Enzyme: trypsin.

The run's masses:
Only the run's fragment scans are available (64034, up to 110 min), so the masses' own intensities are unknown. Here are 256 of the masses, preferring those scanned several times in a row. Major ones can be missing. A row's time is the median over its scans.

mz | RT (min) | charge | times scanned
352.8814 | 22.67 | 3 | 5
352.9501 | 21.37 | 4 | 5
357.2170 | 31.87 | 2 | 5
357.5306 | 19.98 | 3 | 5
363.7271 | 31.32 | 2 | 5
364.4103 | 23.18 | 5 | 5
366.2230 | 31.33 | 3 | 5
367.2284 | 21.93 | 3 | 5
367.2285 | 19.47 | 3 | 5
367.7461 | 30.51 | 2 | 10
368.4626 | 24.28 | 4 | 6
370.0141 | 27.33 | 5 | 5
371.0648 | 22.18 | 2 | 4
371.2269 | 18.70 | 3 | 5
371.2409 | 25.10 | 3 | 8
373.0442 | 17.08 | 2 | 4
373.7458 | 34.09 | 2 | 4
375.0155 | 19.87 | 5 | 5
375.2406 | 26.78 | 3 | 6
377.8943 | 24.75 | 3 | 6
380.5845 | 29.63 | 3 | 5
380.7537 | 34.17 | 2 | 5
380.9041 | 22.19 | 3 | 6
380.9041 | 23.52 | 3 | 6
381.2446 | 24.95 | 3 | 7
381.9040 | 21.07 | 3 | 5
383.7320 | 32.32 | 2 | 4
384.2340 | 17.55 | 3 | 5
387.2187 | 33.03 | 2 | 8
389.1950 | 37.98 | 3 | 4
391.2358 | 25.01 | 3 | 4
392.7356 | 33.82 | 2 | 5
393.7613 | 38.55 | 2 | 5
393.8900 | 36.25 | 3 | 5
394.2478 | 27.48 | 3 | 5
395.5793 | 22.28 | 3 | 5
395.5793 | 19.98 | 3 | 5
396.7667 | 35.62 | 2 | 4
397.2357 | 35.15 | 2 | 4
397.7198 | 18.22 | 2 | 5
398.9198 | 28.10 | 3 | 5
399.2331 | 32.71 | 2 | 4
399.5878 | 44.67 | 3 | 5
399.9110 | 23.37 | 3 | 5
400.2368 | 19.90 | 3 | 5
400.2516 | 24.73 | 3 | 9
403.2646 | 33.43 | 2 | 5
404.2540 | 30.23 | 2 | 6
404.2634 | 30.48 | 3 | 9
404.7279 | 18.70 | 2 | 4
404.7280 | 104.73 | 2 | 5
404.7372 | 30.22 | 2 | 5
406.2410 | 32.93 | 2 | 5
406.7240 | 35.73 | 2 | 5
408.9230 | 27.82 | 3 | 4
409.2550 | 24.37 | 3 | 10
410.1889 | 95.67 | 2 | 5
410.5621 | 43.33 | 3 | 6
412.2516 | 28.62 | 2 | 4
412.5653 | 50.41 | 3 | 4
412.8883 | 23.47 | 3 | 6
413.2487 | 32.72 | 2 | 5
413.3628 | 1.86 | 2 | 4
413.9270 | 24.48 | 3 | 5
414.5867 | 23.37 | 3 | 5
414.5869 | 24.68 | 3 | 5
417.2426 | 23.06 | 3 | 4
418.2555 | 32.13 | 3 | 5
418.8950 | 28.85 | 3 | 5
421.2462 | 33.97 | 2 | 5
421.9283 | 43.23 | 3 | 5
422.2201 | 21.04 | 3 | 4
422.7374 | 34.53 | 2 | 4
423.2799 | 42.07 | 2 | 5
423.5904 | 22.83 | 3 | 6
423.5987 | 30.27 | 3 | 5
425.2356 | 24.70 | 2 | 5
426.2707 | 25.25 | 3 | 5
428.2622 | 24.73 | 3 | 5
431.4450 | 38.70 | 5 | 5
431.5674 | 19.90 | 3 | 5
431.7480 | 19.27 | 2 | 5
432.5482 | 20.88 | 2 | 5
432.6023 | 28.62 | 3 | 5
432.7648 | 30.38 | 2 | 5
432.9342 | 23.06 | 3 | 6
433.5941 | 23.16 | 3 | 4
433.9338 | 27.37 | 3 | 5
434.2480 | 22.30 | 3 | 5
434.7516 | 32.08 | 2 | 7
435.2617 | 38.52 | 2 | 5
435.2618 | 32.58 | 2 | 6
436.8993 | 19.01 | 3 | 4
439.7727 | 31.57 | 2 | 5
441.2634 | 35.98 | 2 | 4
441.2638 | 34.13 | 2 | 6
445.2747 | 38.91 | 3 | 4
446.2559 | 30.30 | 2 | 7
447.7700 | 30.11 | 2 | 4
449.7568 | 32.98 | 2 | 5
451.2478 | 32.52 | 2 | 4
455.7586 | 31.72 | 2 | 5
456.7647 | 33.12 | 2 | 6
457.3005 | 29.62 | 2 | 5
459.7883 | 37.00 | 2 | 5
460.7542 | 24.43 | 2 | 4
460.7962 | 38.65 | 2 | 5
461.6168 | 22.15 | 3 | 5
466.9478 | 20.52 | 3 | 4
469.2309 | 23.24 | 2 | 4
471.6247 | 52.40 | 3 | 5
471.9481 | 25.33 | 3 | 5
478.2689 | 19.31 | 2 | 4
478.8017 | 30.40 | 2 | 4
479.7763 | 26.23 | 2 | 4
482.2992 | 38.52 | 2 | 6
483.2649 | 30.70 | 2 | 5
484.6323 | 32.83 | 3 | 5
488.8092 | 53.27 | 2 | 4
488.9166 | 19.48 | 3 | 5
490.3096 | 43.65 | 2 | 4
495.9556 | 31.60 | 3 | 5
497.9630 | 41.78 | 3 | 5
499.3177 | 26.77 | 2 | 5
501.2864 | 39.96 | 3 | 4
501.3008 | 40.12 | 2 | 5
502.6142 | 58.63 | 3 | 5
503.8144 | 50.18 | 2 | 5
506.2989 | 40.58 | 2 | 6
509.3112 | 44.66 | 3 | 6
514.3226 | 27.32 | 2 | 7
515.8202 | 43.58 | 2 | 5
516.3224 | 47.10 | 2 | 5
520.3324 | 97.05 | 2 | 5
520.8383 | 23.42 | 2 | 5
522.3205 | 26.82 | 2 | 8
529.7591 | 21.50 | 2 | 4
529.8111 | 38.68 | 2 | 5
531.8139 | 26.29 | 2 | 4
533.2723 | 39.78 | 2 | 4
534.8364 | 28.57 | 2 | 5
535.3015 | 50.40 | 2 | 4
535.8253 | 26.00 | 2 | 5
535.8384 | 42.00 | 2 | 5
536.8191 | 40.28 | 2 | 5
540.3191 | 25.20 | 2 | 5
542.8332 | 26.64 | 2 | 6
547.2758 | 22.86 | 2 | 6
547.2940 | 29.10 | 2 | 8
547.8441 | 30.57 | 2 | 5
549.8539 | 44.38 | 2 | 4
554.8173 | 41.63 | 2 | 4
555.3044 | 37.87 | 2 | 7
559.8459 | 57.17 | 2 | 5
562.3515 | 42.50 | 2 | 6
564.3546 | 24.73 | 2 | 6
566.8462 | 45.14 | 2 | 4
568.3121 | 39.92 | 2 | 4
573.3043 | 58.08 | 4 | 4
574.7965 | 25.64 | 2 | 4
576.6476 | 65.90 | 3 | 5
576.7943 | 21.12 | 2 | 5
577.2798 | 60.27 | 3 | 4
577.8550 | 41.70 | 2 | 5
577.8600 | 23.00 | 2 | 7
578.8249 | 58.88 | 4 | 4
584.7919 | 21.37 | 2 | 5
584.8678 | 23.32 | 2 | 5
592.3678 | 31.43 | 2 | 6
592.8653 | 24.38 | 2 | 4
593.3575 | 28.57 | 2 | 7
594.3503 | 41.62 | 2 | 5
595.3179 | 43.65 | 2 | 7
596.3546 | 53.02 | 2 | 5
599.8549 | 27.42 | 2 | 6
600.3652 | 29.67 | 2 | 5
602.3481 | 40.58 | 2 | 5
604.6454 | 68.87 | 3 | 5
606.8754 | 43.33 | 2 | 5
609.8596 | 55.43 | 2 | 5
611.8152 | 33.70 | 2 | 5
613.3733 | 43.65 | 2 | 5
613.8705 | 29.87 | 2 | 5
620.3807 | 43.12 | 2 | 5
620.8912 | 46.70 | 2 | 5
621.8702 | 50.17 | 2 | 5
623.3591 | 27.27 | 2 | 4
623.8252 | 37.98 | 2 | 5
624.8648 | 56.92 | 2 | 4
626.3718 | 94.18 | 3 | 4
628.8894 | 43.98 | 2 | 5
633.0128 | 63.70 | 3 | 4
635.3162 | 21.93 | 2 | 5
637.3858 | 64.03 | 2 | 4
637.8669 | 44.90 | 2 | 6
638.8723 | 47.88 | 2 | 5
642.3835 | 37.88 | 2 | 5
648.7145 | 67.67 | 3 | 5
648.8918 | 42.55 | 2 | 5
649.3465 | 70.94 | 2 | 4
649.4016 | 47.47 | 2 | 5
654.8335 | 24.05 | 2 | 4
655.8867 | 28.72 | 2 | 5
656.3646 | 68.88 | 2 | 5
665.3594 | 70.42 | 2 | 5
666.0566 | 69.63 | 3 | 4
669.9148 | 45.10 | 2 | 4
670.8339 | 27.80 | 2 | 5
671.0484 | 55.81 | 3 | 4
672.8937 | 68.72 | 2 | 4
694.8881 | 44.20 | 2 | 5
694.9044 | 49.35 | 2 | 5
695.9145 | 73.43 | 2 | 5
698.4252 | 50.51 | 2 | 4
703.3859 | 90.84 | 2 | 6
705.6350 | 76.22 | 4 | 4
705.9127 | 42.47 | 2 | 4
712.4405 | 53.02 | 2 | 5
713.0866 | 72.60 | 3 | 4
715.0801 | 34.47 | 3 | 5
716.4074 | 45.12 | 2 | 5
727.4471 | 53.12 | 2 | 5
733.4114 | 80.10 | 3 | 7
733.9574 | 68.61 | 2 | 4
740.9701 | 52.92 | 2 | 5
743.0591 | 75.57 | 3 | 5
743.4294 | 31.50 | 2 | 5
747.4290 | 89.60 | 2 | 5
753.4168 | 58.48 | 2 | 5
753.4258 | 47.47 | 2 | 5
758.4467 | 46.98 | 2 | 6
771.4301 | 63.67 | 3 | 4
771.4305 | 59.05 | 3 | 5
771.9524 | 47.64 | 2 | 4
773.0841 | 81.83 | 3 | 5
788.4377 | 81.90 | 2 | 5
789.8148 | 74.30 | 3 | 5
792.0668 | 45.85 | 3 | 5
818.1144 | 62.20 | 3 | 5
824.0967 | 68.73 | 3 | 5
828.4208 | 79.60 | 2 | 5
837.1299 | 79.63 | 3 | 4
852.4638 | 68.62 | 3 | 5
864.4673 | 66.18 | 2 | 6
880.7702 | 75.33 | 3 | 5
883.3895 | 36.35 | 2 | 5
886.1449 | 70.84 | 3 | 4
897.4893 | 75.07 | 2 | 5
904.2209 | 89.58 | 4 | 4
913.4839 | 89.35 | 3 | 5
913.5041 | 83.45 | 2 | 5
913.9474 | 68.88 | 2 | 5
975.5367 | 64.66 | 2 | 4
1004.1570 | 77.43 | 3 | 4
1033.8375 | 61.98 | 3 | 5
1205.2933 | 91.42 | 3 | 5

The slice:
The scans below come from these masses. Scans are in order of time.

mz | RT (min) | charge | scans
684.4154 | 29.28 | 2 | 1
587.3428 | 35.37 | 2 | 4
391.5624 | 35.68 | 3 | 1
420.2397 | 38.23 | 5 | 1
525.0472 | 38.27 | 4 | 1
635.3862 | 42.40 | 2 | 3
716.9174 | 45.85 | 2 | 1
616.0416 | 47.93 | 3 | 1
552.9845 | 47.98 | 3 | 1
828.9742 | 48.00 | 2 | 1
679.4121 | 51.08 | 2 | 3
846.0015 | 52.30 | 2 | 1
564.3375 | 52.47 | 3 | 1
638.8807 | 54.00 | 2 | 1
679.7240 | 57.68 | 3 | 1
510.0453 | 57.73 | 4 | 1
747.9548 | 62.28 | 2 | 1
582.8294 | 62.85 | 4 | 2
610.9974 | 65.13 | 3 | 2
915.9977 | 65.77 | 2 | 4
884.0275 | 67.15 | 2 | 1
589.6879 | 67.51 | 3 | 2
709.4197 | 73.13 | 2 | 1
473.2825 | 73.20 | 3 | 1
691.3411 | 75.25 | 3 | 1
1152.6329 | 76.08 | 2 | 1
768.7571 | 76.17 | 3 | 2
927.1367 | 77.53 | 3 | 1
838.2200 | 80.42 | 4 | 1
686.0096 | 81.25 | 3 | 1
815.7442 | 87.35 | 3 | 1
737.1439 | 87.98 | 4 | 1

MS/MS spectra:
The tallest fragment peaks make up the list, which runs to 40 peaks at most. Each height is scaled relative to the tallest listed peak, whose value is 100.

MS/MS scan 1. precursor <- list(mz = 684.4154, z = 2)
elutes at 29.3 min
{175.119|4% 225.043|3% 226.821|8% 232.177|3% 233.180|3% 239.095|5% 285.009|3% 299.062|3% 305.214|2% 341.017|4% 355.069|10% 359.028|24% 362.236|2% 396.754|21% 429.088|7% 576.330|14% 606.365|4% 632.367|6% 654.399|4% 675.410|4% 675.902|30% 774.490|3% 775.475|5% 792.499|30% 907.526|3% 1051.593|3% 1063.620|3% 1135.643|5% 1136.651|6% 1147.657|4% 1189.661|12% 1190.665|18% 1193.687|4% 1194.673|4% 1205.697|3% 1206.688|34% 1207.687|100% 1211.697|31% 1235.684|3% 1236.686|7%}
First choice: (tmtpro)-GVDQGK(tmtpro)R
Match probability: 0.98
Annotated peaks:
y(1) 175.119
whole tag 305.214
b(1) 362.236
y(4)++ 396.754
b(3) 576.330
parent-H2O++ 675.410
parent-NH3++ 675.902
y(4)-H2O 774.490
y(4)-NH3 775.475
y(4) 792.499
y(5) 907.526

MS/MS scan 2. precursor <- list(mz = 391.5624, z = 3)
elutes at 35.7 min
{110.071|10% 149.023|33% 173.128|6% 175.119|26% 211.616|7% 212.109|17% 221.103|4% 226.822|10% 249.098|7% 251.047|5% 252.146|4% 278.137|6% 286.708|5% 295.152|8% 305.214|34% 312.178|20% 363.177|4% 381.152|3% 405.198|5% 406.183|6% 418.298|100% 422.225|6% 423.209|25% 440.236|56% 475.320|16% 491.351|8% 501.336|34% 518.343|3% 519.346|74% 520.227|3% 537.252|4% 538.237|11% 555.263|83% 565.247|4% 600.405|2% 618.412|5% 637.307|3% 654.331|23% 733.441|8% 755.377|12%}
First choice: (tmtpro)-LTVDQHR
Match probability: 0.99
Annotated peaks:
imm H 110.071
y(1) 175.119
y(3)-NH3++ 212.109
y(4)++ 278.137
y(2)-NH3 295.152
whole tag 305.214
y(2) 312.178
internal-DQH 381.152
b(1) 418.298
y(3)-H2O 422.225
y(3)-NH3 423.209
y(3) 440.236
a(2) 491.351
b(2)-H2O 501.336
b(2) 519.346
y(4)-H2O 537.252
y(4)-NH3 538.237
y(4) 555.263
b(3)-H2O 600.405
b(3) 618.412
y(5)-NH3 637.307
y(5) 654.331
b(4) 733.441
y(6) 755.377

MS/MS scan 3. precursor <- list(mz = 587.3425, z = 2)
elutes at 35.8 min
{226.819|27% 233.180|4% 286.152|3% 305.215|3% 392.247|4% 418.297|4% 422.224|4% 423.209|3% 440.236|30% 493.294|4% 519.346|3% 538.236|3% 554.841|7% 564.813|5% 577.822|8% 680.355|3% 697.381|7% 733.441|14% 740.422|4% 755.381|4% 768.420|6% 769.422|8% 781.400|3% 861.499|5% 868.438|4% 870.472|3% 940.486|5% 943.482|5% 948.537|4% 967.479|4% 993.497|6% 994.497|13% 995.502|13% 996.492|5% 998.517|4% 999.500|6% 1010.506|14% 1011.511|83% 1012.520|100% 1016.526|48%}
First choice: (tmtpro)-LTVDQHR isolated at M+1
Match probability: 0.60
Annotated peaks:
whole tag 305.215
b(1) 418.297
y(3)-H2O 422.224
y(3)-NH3 423.209
y(3) 440.236
b(2) 519.346
y(4)-NH3 538.236
b(4) 733.441
y(6) 755.381
b(5) 861.499

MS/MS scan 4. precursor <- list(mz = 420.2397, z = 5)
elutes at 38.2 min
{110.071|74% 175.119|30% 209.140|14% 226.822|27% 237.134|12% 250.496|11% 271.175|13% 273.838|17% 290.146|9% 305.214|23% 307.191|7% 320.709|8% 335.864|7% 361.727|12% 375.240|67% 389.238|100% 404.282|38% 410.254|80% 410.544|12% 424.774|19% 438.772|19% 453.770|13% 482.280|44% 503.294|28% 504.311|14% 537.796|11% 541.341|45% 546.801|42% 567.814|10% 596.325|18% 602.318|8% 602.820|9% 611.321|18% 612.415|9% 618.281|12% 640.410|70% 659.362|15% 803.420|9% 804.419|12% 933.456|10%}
First choice: (tmtpro)-VHVHVEEGSPK(tmtpro)DR
Match probability: 0.99
Annotated peaks:
imm H 110.071
y(1) 175.119
internal-HV-CO 209.140
internal-HV 237.134
b(2)++ 271.175
y(4)+++ 273.838
y(2) 290.146
whole tag 305.214
b(3)++ 320.709
b(6)+++ 335.864
y(3)++ 361.727
b(4)++ 389.238
b(1) 404.282
y(4)++ 410.254
b(5)++ 438.772
y(5)++ 453.770
y(6)++ 482.280
b(6)++ 503.294
y(7)-H2O++ 537.796
b(2) 541.341
y(7)++ 546.801
b(7)++ 567.814
b(8)++ 596.325
y(8)-H2O++ 602.318
y(8)-H2O++ M+1 602.820
y(8)++ 611.321
a(3) 612.415
b(3) 640.410

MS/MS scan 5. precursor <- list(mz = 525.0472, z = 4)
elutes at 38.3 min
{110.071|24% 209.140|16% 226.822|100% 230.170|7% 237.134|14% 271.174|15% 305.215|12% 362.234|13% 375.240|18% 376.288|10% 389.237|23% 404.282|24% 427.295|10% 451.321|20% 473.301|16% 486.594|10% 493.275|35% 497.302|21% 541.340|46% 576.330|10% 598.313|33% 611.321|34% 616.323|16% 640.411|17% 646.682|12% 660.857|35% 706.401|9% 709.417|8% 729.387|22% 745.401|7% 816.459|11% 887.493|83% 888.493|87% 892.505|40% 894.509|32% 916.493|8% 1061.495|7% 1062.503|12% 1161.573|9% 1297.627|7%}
Same neutral mass as scan 4, at another charge and at about the same time. Shared peaks include scan 4's b(1), b(2), b(2)++, b(3), b(4)++ and y(8)++.
First choice: (tmtpro)-VHVHVEEGSPK(tmtpro)DR
Match probability: 0.90
Annotated peaks:
imm H 110.071
b(2)++ 271.174
whole tag 305.215
a(1) 376.288
b(4)++ 389.237
b(1) 404.282
y(10)+++ 486.594
b(2) 541.340
y(8)++ 611.321
b(3) 640.411
y(9)++ 660.857
y(10)++ 729.387

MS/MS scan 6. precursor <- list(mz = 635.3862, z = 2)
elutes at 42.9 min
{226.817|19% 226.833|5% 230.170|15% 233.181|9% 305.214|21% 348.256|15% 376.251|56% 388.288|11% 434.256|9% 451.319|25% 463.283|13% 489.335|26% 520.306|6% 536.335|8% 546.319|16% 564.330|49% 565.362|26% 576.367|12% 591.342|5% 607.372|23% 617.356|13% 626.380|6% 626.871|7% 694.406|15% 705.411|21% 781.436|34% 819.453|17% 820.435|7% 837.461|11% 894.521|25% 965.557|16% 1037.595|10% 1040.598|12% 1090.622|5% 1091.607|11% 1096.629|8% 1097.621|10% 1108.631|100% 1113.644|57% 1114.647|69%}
First choice: none found

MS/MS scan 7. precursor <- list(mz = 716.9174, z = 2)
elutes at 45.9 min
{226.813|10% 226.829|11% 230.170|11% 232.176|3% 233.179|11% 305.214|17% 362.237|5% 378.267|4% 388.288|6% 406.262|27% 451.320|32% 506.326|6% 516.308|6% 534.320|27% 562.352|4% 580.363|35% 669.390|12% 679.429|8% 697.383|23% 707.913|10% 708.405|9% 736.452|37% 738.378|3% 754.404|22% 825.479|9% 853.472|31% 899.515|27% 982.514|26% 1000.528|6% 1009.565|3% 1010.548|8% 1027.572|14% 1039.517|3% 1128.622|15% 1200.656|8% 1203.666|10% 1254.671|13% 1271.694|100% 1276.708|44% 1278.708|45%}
First choice: (tmtpro)-TQYGVEK(tmtpro)
Match probability: 0.99
Annotated peaks:
whole tag 305.214
a(1) 378.267
b(1) 406.262
y(1) 451.320
a(2) 506.326
b(2)-H2O 516.308
b(2) 534.320
y(2)-H2O 562.352
y(2) 580.363
a(3) 669.390
y(3) 679.429
b(3) 697.383
parent-H2O++ 707.913
parent-NH3++ 708.405
y(4) 736.452
b(4) 754.404
a(5) 825.479
b(5) 853.472
y(5) 899.515
b(6) 982.514
y(6)-H2O 1009.565
y(6)-NH3 1010.548
y(6) 1027.572

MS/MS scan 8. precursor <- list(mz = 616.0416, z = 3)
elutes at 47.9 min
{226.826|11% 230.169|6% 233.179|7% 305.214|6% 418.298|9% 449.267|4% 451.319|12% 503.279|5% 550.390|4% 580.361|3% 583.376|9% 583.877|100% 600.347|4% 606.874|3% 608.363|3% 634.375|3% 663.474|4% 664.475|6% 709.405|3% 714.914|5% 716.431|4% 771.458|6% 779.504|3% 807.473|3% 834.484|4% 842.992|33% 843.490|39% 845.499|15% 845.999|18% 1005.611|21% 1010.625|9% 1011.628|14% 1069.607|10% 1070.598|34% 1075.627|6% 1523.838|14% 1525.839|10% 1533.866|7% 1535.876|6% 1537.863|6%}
First choice: (tmtpro)-LSEAK(tmtpro)EEK(tmtpro)
Match probability: 0.85
Annotated peaks:
whole tag 305.214
b(1) 418.298
y(1) 451.319
y(2) 580.361
y(5)++ 606.874
b(3) 634.375
y(3) 709.405
y(7)++ 714.914

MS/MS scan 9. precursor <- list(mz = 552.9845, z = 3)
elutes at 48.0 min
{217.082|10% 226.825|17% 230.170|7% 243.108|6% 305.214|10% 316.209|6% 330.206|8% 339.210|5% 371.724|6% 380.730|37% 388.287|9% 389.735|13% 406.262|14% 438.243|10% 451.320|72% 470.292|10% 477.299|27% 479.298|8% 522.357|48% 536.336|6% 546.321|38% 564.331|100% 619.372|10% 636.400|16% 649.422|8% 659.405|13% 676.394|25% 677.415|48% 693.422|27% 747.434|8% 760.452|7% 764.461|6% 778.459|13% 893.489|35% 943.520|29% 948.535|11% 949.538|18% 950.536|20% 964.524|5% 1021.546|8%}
First choice: (tmtpro)-TASLTDAGNAK(tmtpro)
Match probability: 0.99
Annotated peaks:
internal-TD 217.082
internal-AGN 243.108
whole tag 305.214
b(1) 406.262
y(1) 451.320
b(2) 477.299
y(2) 522.357
a(3) 536.336
b(3)-H2O 546.321
b(3) 564.331
y(3)-NH3 619.372
y(3) 636.400
a(4) 649.422
b(4)-H2O 659.405
y(4)-NH3 676.394
b(4) 677.415
y(4) 693.422
y(5)-NH3 747.434
b(5)-H2O 760.452
y(5) 764.461
b(5) 778.459
b(6) 893.489
b(7) 964.524
b(8) 1021.546

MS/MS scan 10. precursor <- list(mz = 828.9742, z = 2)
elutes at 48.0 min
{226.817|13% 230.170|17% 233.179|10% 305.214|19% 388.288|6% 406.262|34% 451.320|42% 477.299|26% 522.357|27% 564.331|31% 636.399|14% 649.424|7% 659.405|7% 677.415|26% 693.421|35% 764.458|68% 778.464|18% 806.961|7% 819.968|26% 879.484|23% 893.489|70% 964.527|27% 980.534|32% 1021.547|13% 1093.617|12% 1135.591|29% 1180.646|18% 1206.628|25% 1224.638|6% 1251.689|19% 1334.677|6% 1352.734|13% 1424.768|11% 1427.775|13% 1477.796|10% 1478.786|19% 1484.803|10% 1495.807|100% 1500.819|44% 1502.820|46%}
Same neutral mass as scan 9, at another charge and at about the same time. Shared peaks include that scan's b(6), b(7), b(8), y(1), y(2), y(3), y(4) and y(5).
First choice: (tmtpro)-TASLTDAGNAK(tmtpro)
Match probability: 0.99
Annotated peaks:
whole tag 305.214
b(1) 406.262
y(1) 451.320
b(2) 477.299
y(2) 522.357
b(3) 564.331
y(3) 636.399
a(4) 649.424
b(4)-H2O 659.405
b(4) 677.415
y(4) 693.421
y(5) 764.458
b(5) 778.464
parent-H2O++ 819.968
y(6) 879.484
b(6) 893.489
b(7) 964.527
y(7) 980.534
b(8) 1021.547
y(8) 1093.617
b(9) 1135.591
y(9) 1180.646
b(10) 1206.628
y(10) 1251.689

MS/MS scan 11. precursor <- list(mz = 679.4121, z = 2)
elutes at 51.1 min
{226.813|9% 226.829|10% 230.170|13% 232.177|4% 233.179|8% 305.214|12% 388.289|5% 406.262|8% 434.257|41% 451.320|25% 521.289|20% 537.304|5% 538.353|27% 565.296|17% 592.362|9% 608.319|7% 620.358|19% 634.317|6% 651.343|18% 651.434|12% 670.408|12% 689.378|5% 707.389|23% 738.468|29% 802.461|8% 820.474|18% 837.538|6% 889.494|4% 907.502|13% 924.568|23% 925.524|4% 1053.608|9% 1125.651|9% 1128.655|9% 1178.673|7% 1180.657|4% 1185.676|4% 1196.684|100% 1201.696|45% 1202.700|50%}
First choice: (tmtpro)-ESVSLSK(tmtpro)
Match probability: 0.99
Annotated peaks:
whole tag 305.214
a(1) 406.262
b(1) 434.257
y(1) 451.320
b(2) 521.289
y(2) 538.353
a(3) 592.362
b(3) 620.358
y(3) 651.434
parent-H2O++ 670.408
b(4)-H2O 689.378
b(4) 707.389
y(4) 738.468
b(5)-H2O 802.461
b(5) 820.474
y(5) 837.538
b(6)-H2O 889.494
b(6) 907.502
y(6) 924.568

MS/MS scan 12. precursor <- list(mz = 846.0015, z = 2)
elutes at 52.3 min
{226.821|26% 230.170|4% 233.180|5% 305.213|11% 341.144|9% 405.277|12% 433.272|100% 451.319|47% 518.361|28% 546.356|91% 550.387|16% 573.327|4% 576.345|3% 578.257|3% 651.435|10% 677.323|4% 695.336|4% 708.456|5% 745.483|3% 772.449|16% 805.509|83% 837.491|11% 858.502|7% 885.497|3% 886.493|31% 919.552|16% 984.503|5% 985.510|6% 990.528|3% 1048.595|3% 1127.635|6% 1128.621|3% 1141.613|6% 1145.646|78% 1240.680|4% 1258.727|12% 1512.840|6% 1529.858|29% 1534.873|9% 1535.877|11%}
First choice: (tmtpro)-QIPENPGTVK(tmtpro)
Match probability: 0.99
Annotated peaks:
whole tag 305.213
internal-PEN 341.144
a(1) 405.277
b(1) 433.272
y(1) 451.319
a(2) 518.361
b(2) 546.356
y(2) 550.387
y(8)++ 573.327
y(3) 651.435
y(4) 708.456
b(4) 772.449
y(5) 805.509
parent-NH3++ 837.491
a(5) 858.502
b(5) 886.493
y(6) 919.552
y(7) 1048.595
y(8)-H2O 1127.635
y(8)-NH3 1128.621
b(8) 1141.613
y(8) 1145.646
b(9) 1240.680
y(9) 1258.727

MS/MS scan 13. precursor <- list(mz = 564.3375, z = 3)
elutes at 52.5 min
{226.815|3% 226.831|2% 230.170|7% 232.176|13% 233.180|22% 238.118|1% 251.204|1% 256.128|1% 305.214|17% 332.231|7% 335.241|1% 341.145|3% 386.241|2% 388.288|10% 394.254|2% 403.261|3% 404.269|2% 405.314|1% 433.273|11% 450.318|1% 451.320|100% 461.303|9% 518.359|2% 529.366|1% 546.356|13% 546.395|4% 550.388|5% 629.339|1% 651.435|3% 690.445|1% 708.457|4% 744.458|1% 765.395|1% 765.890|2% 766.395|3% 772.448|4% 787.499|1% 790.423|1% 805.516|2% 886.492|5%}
Same neutral mass as scan 12, in a different charge state and at about the same time. Shared peaks include scan 12's b(2), b(4), b(5), y(1), y(2), y(3), y(4) and y(5).
First choice: (tmtpro)-QIPENPGTVK(tmtpro)
Match probability: 0.99
Annotated peaks:
internal-PGT-H2O 238.118
internal-PGT 256.128
whole tag 305.214
internal-PEN 341.145
y(5)-H2O++ 394.254
y(5)++ 403.261
b(1) 433.273
y(1) 451.320
a(2) 518.359
b(2) 546.356
y(2) 550.388
y(3) 651.435
y(4)-H2O 690.445
y(4) 708.457
a(4) 744.458
b(4) 772.448
y(5)-H2O 787.499
y(5) 805.516
b(5) 886.492

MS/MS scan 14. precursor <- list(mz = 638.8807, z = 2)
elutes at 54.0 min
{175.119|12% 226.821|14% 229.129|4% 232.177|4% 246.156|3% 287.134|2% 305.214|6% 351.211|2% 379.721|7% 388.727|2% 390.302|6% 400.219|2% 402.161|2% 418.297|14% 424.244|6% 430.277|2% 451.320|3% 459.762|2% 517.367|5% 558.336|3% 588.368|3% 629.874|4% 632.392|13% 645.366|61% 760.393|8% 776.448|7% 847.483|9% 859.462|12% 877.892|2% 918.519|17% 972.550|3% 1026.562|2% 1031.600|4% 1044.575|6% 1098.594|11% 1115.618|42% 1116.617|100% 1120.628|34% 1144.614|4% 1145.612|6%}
First choice: (tmtpro)-LVDSGAAIAR
Match probability: 0.99
Annotated peaks:
y(1) 175.119
y(2)-NH3 229.129
y(2) 246.156
internal-SGAA 287.134
whole tag 305.214
a(1) 390.302
b(1) 418.297
y(4) 430.277
b(2) 517.367
y(6) 558.336
parent-H2O++ 629.874
b(3) 632.392
y(7) 645.366
y(8) 760.393
b(5) 776.448
b(6) 847.483
y(9) 859.462
b(7) 918.519
b(8) 1031.600

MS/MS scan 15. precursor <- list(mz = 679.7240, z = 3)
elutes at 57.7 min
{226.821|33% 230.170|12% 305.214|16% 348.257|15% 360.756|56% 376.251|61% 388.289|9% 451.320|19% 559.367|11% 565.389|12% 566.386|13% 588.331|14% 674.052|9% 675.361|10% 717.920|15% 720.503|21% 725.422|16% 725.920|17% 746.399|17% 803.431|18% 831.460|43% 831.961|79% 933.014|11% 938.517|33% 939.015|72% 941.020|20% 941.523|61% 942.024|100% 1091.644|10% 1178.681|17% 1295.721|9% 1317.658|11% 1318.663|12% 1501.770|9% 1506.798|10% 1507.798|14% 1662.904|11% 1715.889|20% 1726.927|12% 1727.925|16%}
First choice: (tmtpro)-APDSALSGAAGDLRK(tmtpro)
Match probability: 0.99
Annotated peaks:
whole tag 305.214
a(1) 348.257
y(3)++ 360.756
b(1) 376.251
y(1) 451.320
b(3) 588.331
parent-NH3+++ 674.052
b(4) 675.361
y(3) 720.503
y(12)++ 725.422
y(12)++ M+1 725.920
b(5) 746.399
y(14)++ 831.460
y(14)++ M+1 831.961
y(8) 1091.644
y(9) 1178.681
b(12) 1317.658
b(12) M+1 1318.663

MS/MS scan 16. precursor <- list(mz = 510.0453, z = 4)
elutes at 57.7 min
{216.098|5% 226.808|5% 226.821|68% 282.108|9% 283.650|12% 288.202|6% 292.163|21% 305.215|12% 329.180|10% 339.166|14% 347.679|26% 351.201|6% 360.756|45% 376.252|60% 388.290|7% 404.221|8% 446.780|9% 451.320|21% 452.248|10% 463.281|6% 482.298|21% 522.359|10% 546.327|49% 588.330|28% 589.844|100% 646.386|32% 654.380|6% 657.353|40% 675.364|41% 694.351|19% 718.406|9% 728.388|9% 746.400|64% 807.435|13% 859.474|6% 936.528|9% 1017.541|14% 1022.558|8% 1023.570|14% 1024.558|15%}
The same neutral mass as scan 15, in a different charge state and at about the same time. The peaks in common include that scan's b(1), b(3), b(4), b(5), y(1) and y(3)++.
First choice: (tmtpro)-APDSALSGAAGDLRK(tmtpro)
Match probability: 0.99
Annotated peaks:
internal-SGA 216.098
whole tag 305.215
internal-ALSG 329.180
y(3)++ 360.756
b(1) 376.252
y(5)++ 446.780
y(1) 451.320
y(6)++ 482.298
y(8)++ 546.327
b(3) 588.330
y(9)++ 589.844
y(10)++ 646.386
b(4)-H2O 657.353
b(4) 675.364
a(5) 718.406
b(5)-H2O 728.388
b(5) 746.400

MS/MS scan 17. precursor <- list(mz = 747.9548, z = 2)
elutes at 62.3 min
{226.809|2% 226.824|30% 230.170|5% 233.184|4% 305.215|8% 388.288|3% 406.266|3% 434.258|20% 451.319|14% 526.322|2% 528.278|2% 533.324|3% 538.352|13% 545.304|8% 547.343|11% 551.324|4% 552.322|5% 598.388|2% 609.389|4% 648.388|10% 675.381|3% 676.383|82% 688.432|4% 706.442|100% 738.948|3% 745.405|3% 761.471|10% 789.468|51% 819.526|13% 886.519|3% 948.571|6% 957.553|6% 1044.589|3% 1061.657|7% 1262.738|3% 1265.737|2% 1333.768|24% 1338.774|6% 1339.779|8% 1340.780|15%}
First choice: (tmtpro)-ELEIPASK(tmtpro)
Match probability: 0.99
Annotated peaks:
whole tag 305.215
a(1) 406.266
b(1) 434.258
y(1) 451.319
y(2) 538.352
b(2) 547.343
y(3) 609.389
a(3) 648.388
b(3) 676.383
y(4)-H2O 688.432
y(4) 706.442
parent-H2O++ 738.948
a(4) 761.471
b(4) 789.468
y(5) 819.526
b(5) 886.519
y(6) 948.571
b(6) 957.553
b(7) 1044.589
y(7) 1061.657

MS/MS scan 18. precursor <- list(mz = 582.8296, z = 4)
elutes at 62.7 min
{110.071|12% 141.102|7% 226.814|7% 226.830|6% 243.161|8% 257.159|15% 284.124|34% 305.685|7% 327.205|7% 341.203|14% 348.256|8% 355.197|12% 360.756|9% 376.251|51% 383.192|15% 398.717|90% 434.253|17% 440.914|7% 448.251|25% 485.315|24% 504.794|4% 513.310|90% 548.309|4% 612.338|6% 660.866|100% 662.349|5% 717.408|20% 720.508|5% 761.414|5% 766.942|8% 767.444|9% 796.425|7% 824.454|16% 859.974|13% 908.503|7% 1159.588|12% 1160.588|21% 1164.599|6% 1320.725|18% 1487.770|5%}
First choice: (tmtpro)-AHPADVLPQEMDK(tmtpro)LR
Match probability: 0.99
Annotated peaks:
imm H 110.071
b(2)++ 257.159
internal-PAD 284.124
b(3)++ 305.685
b(4)++ 341.203
a(1) 348.256
y(3)++ 360.756
b(1) 376.251
internal-PADV 383.192
b(5)++ 398.717
y(8)+++ 440.914
b(6)++ 448.251
a(2) 485.315
b(7)++ 504.794
b(2) 513.310
y(6)++ 548.309
y(7)++ 612.338
y(8)++ 660.866
y(9)++ 717.408
y(3) 720.508
y(10)++ 766.942
y(10)++ M+1 767.444
b(5) 796.425
y(11)++ 824.454
y(12)++ 859.974
y(13)++ 908.503
y(8) 1320.725

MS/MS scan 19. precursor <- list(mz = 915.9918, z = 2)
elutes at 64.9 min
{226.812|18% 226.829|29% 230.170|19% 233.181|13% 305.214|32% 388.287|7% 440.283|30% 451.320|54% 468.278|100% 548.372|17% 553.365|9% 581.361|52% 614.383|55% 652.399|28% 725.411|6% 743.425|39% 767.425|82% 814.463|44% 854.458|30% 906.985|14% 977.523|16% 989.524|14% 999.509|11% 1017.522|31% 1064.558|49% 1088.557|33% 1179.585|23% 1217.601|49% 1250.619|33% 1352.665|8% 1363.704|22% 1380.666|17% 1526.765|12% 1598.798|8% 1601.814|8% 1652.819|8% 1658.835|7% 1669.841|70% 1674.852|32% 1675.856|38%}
First choice: (tmtpro)-YIADSYAEYK(tmtpro)
Match probability: 0.99
Annotated peaks:
whole tag 305.214
a(1) 440.283
y(1) 451.320
b(1) 468.278
a(2) 553.365
b(2) 581.361
y(2) 614.383
b(3) 652.399
y(3)-H2O 725.411
y(3) 743.425
b(4) 767.425
y(4) 814.463
b(5) 854.458
parent-H2O++ 906.985
y(5) 977.523
a(6) 989.524
b(6)-H2O 999.509
b(6) 1017.522
y(6) 1064.558
b(7) 1088.557
y(7) 1179.585
b(8) 1217.601
y(8) 1250.619
a(9) 1352.665
y(9) 1363.704
b(9) 1380.666

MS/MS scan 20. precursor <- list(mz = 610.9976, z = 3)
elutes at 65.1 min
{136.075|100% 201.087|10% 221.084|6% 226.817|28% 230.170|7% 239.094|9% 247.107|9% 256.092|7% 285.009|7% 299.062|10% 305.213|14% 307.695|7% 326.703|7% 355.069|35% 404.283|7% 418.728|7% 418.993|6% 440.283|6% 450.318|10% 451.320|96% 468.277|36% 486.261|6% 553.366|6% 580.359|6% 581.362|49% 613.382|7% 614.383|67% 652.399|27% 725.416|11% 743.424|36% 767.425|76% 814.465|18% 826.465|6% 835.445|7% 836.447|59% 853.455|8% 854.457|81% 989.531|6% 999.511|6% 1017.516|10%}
The same neutral mass as scan 19, in a different charge state and at about the same time. The peaks in common include that scan's b(3), b(4), b(5), b(6), y(1), y(2), y(3) and y(4).
First choice: (tmtpro)-YIADSYAEYK(tmtpro)
Match probability: 0.99
Annotated peaks:
imm Y 136.075
internal-AE 201.087
whole tag 305.213
y(2)++ 307.695
a(1) 440.283
y(1) 451.320
b(1) 468.277
a(2) 553.366
b(2) 581.362
y(2) 614.383
b(3) 652.399
y(3)-H2O 725.416
y(3) 743.424
b(4) 767.425
y(4) 814.465
a(5) 826.465
b(5)-H2O 836.447
b(5) 854.457
a(6) 989.531
b(6)-H2O 999.511
b(6) 1017.516

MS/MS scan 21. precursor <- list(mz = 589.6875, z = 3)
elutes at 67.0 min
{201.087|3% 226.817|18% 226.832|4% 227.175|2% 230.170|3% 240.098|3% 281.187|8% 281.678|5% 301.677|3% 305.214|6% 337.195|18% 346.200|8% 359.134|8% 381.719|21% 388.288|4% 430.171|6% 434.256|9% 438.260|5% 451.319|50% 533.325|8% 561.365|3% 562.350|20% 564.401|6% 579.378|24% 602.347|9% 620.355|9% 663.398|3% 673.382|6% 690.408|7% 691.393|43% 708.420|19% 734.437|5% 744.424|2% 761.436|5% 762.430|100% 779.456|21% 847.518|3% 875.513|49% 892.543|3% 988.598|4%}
First choice: (tmtpro)-EVSAALLAEQK(tmtpro)
Match probability: 0.99
Annotated peaks:
internal-AE 201.087
internal-LL 227.175
y(2)-NH3++ 281.678
whole tag 305.214
y(3)-NH3++ 346.200
y(4)-NH3++ 381.719
b(1) 434.256
y(5)-NH3++ 438.260
y(1) 451.319
b(2) 533.325
y(2)-H2O 561.365
y(2)-NH3 562.350
y(2) 579.378
b(3)-H2O 602.347
b(3) 620.355
a(4) 663.398
b(4)-H2O 673.382
y(3)-H2O 690.408
b(4) 691.393
y(3) 708.420
a(5) 734.437
b(5)-H2O 744.424
b(5) 762.430
y(4) 779.456
a(6) 847.518
b(6) 875.513
y(5) 892.543
b(7) 988.598

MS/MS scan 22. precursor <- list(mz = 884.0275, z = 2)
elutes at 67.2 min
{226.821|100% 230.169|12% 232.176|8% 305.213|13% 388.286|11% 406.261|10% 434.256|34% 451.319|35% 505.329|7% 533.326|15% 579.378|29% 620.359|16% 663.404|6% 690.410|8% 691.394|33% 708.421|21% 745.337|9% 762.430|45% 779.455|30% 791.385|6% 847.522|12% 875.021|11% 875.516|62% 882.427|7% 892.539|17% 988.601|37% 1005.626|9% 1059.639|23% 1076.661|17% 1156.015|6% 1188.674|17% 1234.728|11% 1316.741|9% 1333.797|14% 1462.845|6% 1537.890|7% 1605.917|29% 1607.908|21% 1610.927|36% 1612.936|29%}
Same neutral mass as scan 21, in a different charge state and at about the same time. Shared peaks include that scan's b(5), b(6), b(7), y(1), y(2), y(3), y(4) and y(5).
First choice: (tmtpro)-EVSAALLAEQK(tmtpro)
Match probability: 0.99
Annotated peaks:
whole tag 305.213
a(1) 406.261
b(1) 434.256
y(1) 451.319
a(2) 505.329
b(2) 533.326
y(2) 579.378
b(3) 620.359
y(3)-H2O 690.410
b(4) 691.394
y(3) 708.421
b(5) 762.430
y(4) 779.455
a(6) 847.522
parent-H2O++ 875.021
b(6) 875.516
y(5) 892.539
b(7) 988.601
y(6) 1005.626
b(8) 1059.639
y(7) 1076.661
b(9) 1188.674
y(9) 1234.728
b(10) 1316.741
y(10) 1333.797

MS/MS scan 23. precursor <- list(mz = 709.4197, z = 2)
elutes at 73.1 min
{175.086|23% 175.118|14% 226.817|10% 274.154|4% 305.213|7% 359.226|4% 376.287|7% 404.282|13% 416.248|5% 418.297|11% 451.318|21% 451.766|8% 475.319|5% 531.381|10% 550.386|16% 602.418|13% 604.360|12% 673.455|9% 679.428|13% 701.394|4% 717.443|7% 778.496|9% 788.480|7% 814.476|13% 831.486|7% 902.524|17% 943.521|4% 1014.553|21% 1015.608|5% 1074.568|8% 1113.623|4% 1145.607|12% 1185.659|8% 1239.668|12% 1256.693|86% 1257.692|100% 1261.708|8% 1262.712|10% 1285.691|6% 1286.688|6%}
First choice: (tmtpro)-VAELNALVER
Match probability: 0.99
Annotated peaks:
y(1) 175.118
whole tag 305.213
a(1) 376.287
b(1) 404.282
b(2) 475.319
b(3) 604.360
y(6) 701.394
b(4) 717.443
y(7) 814.476
b(5) 831.486
b(6) 902.524
y(8) 943.521
y(9) 1014.553
b(7) 1015.608

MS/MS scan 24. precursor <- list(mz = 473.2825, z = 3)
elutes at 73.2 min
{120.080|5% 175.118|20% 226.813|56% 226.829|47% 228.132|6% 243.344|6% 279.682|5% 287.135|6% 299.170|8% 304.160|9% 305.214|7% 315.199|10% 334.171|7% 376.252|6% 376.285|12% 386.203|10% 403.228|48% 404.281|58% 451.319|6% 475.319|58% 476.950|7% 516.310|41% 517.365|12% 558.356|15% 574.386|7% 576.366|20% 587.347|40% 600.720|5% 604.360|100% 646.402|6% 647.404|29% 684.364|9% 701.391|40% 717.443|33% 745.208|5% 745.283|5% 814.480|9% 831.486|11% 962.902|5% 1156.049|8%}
The same neutral mass as scan 23, in a different charge state and at about the same time. Shared peaks include scan 23's b(1), b(2), b(3), b(4), b(5), y(1), y(6) and y(7).
First choice: (tmtpro)-VAELNALVER
Match probability: 0.99
Annotated peaks:
y(1) 175.118
internal-LN 228.132
y(2)-NH3 287.135
internal-LNA 299.170
y(2) 304.160
whole tag 305.214
a(1) 376.285
y(3)-NH3 386.203
y(3) 403.228
b(1) 404.281
b(2) 475.319
y(4) 516.310
a(3) 576.366
y(5) 587.347
b(3) 604.360
y(6)-NH3 684.364
y(6) 701.391
b(4) 717.443
y(7) 814.480
b(5) 831.486

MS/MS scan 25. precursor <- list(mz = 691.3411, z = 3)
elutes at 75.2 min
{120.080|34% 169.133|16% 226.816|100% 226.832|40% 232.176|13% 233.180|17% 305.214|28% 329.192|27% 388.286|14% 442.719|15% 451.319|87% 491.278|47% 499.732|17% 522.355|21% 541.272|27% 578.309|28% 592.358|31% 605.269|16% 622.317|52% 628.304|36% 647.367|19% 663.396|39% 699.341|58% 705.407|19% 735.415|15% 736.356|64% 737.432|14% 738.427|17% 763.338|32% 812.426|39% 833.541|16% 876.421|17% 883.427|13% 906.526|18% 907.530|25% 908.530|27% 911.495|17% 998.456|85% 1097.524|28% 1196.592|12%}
First choice: (tmtpro)-GEMNFDVVIASPDAM(ox)R
Match probability: 0.99
Annotated peaks:
imm F 120.080
whole tag 305.214
y(3)-CH4SO 329.192
b(2) 491.278
y(5)-CH4SO 541.272
y(5) 605.269
b(3) 622.317
y(6)-CH4SO 628.304
y(7)-CH4SO 699.341
b(4) 736.356
y(7) 763.338
y(8)-CH4SO 812.426
y(8) 876.421
b(5) 883.427
y(9)-CH4SO 911.495
b(6) 998.456
b(7) 1097.524
b(8) 1196.592

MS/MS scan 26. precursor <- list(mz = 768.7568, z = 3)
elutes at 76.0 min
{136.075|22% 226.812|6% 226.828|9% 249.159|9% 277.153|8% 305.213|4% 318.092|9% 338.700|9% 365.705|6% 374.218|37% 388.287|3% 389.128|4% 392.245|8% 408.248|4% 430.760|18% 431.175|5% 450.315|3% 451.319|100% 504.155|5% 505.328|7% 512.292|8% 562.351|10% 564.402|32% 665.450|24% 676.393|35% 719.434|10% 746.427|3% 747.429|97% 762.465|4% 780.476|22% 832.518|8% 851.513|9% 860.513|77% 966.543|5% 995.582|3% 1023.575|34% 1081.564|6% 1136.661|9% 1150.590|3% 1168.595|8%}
First choice: (tmtpro)-SLGNAIYLSDDADTIK(tmtpro)
Match probability: 0.99
Annotated peaks:
imm Y 136.075
internal-IY-CO 249.159
internal-IY 277.153
whole tag 305.213
internal-SDD 318.092
internal-SDDA 389.128
b(1) 392.245
internal-LSDD 431.175
y(1) 451.319
b(2) 505.328
b(3) 562.351
y(2) 564.402
y(3) 665.450
b(4) 676.393
a(5) 719.434
b(5) 747.429
y(4)-H2O 762.465
y(4) 780.476
a(6) 832.518
y(5) 851.513
b(6) 860.513
y(6) 966.543
a(7) 995.582
b(7) 1023.575
y(7) 1081.564
b(8) 1136.661
y(8)-H2O 1150.590
y(8) 1168.595

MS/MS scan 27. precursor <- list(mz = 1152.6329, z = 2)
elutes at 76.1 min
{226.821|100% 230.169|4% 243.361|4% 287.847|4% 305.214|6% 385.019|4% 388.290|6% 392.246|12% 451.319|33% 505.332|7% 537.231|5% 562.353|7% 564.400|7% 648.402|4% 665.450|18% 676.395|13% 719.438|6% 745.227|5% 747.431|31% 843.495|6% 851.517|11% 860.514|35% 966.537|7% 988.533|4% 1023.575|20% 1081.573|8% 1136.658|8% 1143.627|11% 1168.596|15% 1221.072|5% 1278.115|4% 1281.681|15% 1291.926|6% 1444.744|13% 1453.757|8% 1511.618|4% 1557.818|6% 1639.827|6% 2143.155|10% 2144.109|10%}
The same neutral mass as scan 26, in a different charge state and at about the same time. The peaks in common include scan 26's b(8), y(1), y(2), y(3), y(5), y(6), y(7) and y(8).
First choice: (tmtpro)-SLGNAIYLSDDADTIK(tmtpro)
Match probability: 0.99
Annotated peaks:
whole tag 305.214
b(1) 392.246
y(1) 451.319
b(2) 505.332
b(3) 562.353
y(2) 564.400
a(4) 648.402
y(3) 665.450
b(4) 676.395
a(5) 719.438
b(5) 747.431
b(6)-NH3 843.495
y(5) 851.517
b(6) 860.514
y(6) 966.537
b(7) 1023.575
y(7) 1081.573
b(8) 1136.658
parent-H2O++ 1143.627
y(8) 1168.596
y(9) 1281.681
y(10) 1444.744
b(11) 1453.757
y(11) 1557.818
b(13) 1639.827

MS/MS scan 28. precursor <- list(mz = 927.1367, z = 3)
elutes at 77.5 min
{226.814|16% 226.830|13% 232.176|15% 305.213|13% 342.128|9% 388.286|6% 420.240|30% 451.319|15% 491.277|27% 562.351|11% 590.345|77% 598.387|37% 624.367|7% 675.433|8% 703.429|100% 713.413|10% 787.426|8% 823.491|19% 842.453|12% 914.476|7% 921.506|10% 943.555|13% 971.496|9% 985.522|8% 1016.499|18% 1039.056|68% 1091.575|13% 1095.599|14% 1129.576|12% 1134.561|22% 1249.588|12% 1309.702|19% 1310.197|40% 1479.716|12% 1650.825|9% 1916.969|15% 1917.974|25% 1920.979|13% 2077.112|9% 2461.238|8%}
First choice: (tmtpro)-VYGYNN(deam)IPDEPVQASLIMGTHR
Match probability: 0.55
Lower-ranked matches: (tmtpro)-VYGYN(deam)NIPDEPVQASLIMGTHR (0.35)
The site of the modification is ambiguous.
Annotated peaks (first sequence):
whole tag 305.213
b(3) 624.367
b(4) 787.426
y(9) 985.522
b(6) 1016.499
b(7) 1129.576
y(12) 1309.702
y(15) 1650.825

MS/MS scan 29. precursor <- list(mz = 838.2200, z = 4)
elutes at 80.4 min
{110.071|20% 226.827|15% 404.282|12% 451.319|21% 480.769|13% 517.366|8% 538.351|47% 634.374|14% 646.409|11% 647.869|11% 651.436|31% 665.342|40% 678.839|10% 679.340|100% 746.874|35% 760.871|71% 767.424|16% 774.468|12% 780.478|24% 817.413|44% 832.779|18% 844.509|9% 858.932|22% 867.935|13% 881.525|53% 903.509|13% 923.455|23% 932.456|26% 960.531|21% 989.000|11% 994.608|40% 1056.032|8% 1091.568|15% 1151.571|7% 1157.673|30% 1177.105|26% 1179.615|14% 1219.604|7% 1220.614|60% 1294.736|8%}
First choice: (tmtpro)-LSEPLLEAGEK(tmtpro)PNLVIDEAHNLPSR
Match probability: 0.60
Annotated peaks:
imm H 110.071
b(3) 634.374
b(5) 844.509
y(8) 923.455
y(10) 1151.571
b(8) 1157.673
Probably co-isolated: (tmtpro)-VLEQEGMEHYLTEISK(tmtpro) (3+), giving y(1) 451.319, b(2) 517.366, y(2) 538.351, b(3) 646.409, y(3) 651.436, b(4) 774.468, y(4) 780.478, y(5) 881.525, b(5) 903.509, b(6) 960.531, y(6) 994.608, b(7) 1091.568, b(8) 1220.614, y(8) 1294.736

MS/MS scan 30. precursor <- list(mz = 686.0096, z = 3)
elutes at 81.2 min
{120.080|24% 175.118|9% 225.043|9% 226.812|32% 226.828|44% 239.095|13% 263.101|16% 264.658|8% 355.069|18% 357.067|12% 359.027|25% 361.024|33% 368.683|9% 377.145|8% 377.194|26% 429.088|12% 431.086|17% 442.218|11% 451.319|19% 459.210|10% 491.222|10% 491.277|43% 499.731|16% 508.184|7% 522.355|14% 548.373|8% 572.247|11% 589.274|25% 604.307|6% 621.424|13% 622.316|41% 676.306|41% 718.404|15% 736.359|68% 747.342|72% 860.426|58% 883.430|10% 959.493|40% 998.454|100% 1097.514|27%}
Relative to scan 25, this peptide measures about 15.99 Da lighter. Recurring here: that scan's b(2), b(3), b(4), b(5), b(6) and b(7). Shifted by that mass: scan 25's y(5) to 589.274, y(7) to 747.342, y(8) to 860.426.
First choice: (tmtpro)-GEMNFDVVIASPDAMR
Match probability: 0.99
Annotated peaks:
imm F 120.080
y(1) 175.118
internal-FD 263.101
internal-NFD 377.145
y(3) 377.194
b(2) 491.277
internal-MNFD 508.184
y(5)-NH3 572.247
y(5) 589.274
b(3)-H2O 604.307
b(3) 622.316
y(6) 676.306
b(4) 736.359
y(7) 747.342
y(8) 860.426
b(5) 883.430
y(9) 959.493
b(6) 998.454
b(7) 1097.514

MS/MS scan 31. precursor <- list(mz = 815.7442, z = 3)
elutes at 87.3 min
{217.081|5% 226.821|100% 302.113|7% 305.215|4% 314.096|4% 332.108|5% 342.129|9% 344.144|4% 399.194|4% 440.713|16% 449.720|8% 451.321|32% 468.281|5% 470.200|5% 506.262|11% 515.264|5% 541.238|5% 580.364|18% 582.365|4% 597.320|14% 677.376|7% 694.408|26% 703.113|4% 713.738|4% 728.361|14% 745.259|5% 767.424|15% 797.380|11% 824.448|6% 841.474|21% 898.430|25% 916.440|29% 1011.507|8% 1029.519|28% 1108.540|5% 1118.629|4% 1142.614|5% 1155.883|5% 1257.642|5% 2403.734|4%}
First choice: (tmtpro)-YEMSTLIDDTMFNEK(tmtpro)
Match probability: 0.99
Annotated peaks:
internal-DT 217.081
whole tag 305.215
internal-DDT-H2O 314.096
internal-DDT 332.108
internal-IDD 344.144
y(1) 451.321
b(1) 468.281
y(2) 580.364
b(2) 597.320
y(3)-NH3 677.376
y(3) 694.408
b(3) 728.361
b(4)-H2O 797.380
y(4)-NH3 824.448
y(4) 841.474
b(5)-H2O 898.430
b(5) 916.440
b(6)-H2O 1011.507
b(6) 1029.519
b(7) 1142.614
b(8) 1257.642

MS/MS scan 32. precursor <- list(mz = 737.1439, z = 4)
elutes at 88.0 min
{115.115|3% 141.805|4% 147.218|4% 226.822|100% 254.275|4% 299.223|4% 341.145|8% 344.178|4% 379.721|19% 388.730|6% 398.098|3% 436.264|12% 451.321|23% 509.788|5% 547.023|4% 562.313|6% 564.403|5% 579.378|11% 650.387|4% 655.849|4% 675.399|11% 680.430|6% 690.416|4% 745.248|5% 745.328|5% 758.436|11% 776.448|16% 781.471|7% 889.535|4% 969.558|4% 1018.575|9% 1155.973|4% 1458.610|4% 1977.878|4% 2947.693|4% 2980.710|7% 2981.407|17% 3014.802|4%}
First choice: (tmtpro)-DAALTLEVISGFDPQDSTTTQK(tmtpro)
Match probability: 0.90
Annotated peaks:
internal-DPQ 341.145
y(1) 451.321
b(3) 562.313
y(2) 579.378
b(4) 675.399
y(3) 680.430
b(5)-H2O 758.436
b(5) 776.448
y(4) 781.471
b(6) 889.535
y(6) 969.558
b(7) 1018.575

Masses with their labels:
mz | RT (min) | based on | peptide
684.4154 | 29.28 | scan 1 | (tmtpro)-GVDQGK(tmtpro)R
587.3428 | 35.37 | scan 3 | (tmtpro)-LTVDQHR isolated at M+1 (uncertain)
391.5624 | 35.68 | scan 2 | (tmtpro)-LTVDQHR
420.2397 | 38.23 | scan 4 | (tmtpro)-VHVHVEEGSPK(tmtpro)DR
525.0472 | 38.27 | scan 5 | (tmtpro)-VHVHVEEGSPK(tmtpro)DR
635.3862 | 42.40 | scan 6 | unassigned
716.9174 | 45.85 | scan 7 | (tmtpro)-TQYGVEK(tmtpro)
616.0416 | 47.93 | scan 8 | (tmtpro)-LSEAK(tmtpro)EEK(tmtpro)
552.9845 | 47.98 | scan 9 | (tmtpro)-TASLTDAGNAK(tmtpro)
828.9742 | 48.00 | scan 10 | (tmtpro)-TASLTDAGNAK(tmtpro)
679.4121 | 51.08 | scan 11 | (tmtpro)-ESVSLSK(tmtpro)
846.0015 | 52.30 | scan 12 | (tmtpro)-QIPENPGTVK(tmtpro)
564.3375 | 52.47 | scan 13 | (tmtpro)-QIPENPGTVK(tmtpro)
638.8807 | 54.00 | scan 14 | (tmtpro)-LVDSGAAIAR
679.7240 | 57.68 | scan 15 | (tmtpro)-APDSALSGAAGDLRK(tmtpro)
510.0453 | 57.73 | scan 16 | (tmtpro)-APDSALSGAAGDLRK(tmtpro)
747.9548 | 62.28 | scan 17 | (tmtpro)-ELEIPASK(tmtpro)
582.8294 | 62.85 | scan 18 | (tmtpro)-AHPADVLPQEMDK(tmtpro)LR
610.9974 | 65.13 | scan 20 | (tmtpro)-YIADSYAEYK(tmtpro)
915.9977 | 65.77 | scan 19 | (tmtpro)-YIADSYAEYK(tmtpro)
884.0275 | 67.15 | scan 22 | (tmtpro)-EVSAALLAEQK(tmtpro)
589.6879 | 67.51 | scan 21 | (tmtpro)-EVSAALLAEQK(tmtpro)
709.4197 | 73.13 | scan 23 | (tmtpro)-VAELNALVER
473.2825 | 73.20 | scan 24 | (tmtpro)-VAELNALVER
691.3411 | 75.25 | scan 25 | (tmtpro)-GEMNFDVVIASPDAM(ox)R
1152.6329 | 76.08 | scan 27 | (tmtpro)-SLGNAIYLSDDADTIK(tmtpro)
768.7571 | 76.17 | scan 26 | (tmtpro)-SLGNAIYLSDDADTIK(tmtpro)
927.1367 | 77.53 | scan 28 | (tmtpro)-VYGYNN(deam)IPDEPVQASLIMGTHR (site uncertain)
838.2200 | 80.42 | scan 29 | (tmtpro)-LSEPLLEAGEK(tmtpro)PNLVIDEAHNLPSR (uncertain)
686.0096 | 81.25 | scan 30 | (tmtpro)-GEMNFDVVIASPDAMR
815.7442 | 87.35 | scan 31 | (tmtpro)-YEMSTLIDDTMFNEK(tmtpro)
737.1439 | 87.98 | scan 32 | (tmtpro)-DAALTLEVISGFDPQDSTTTQK(tmtpro)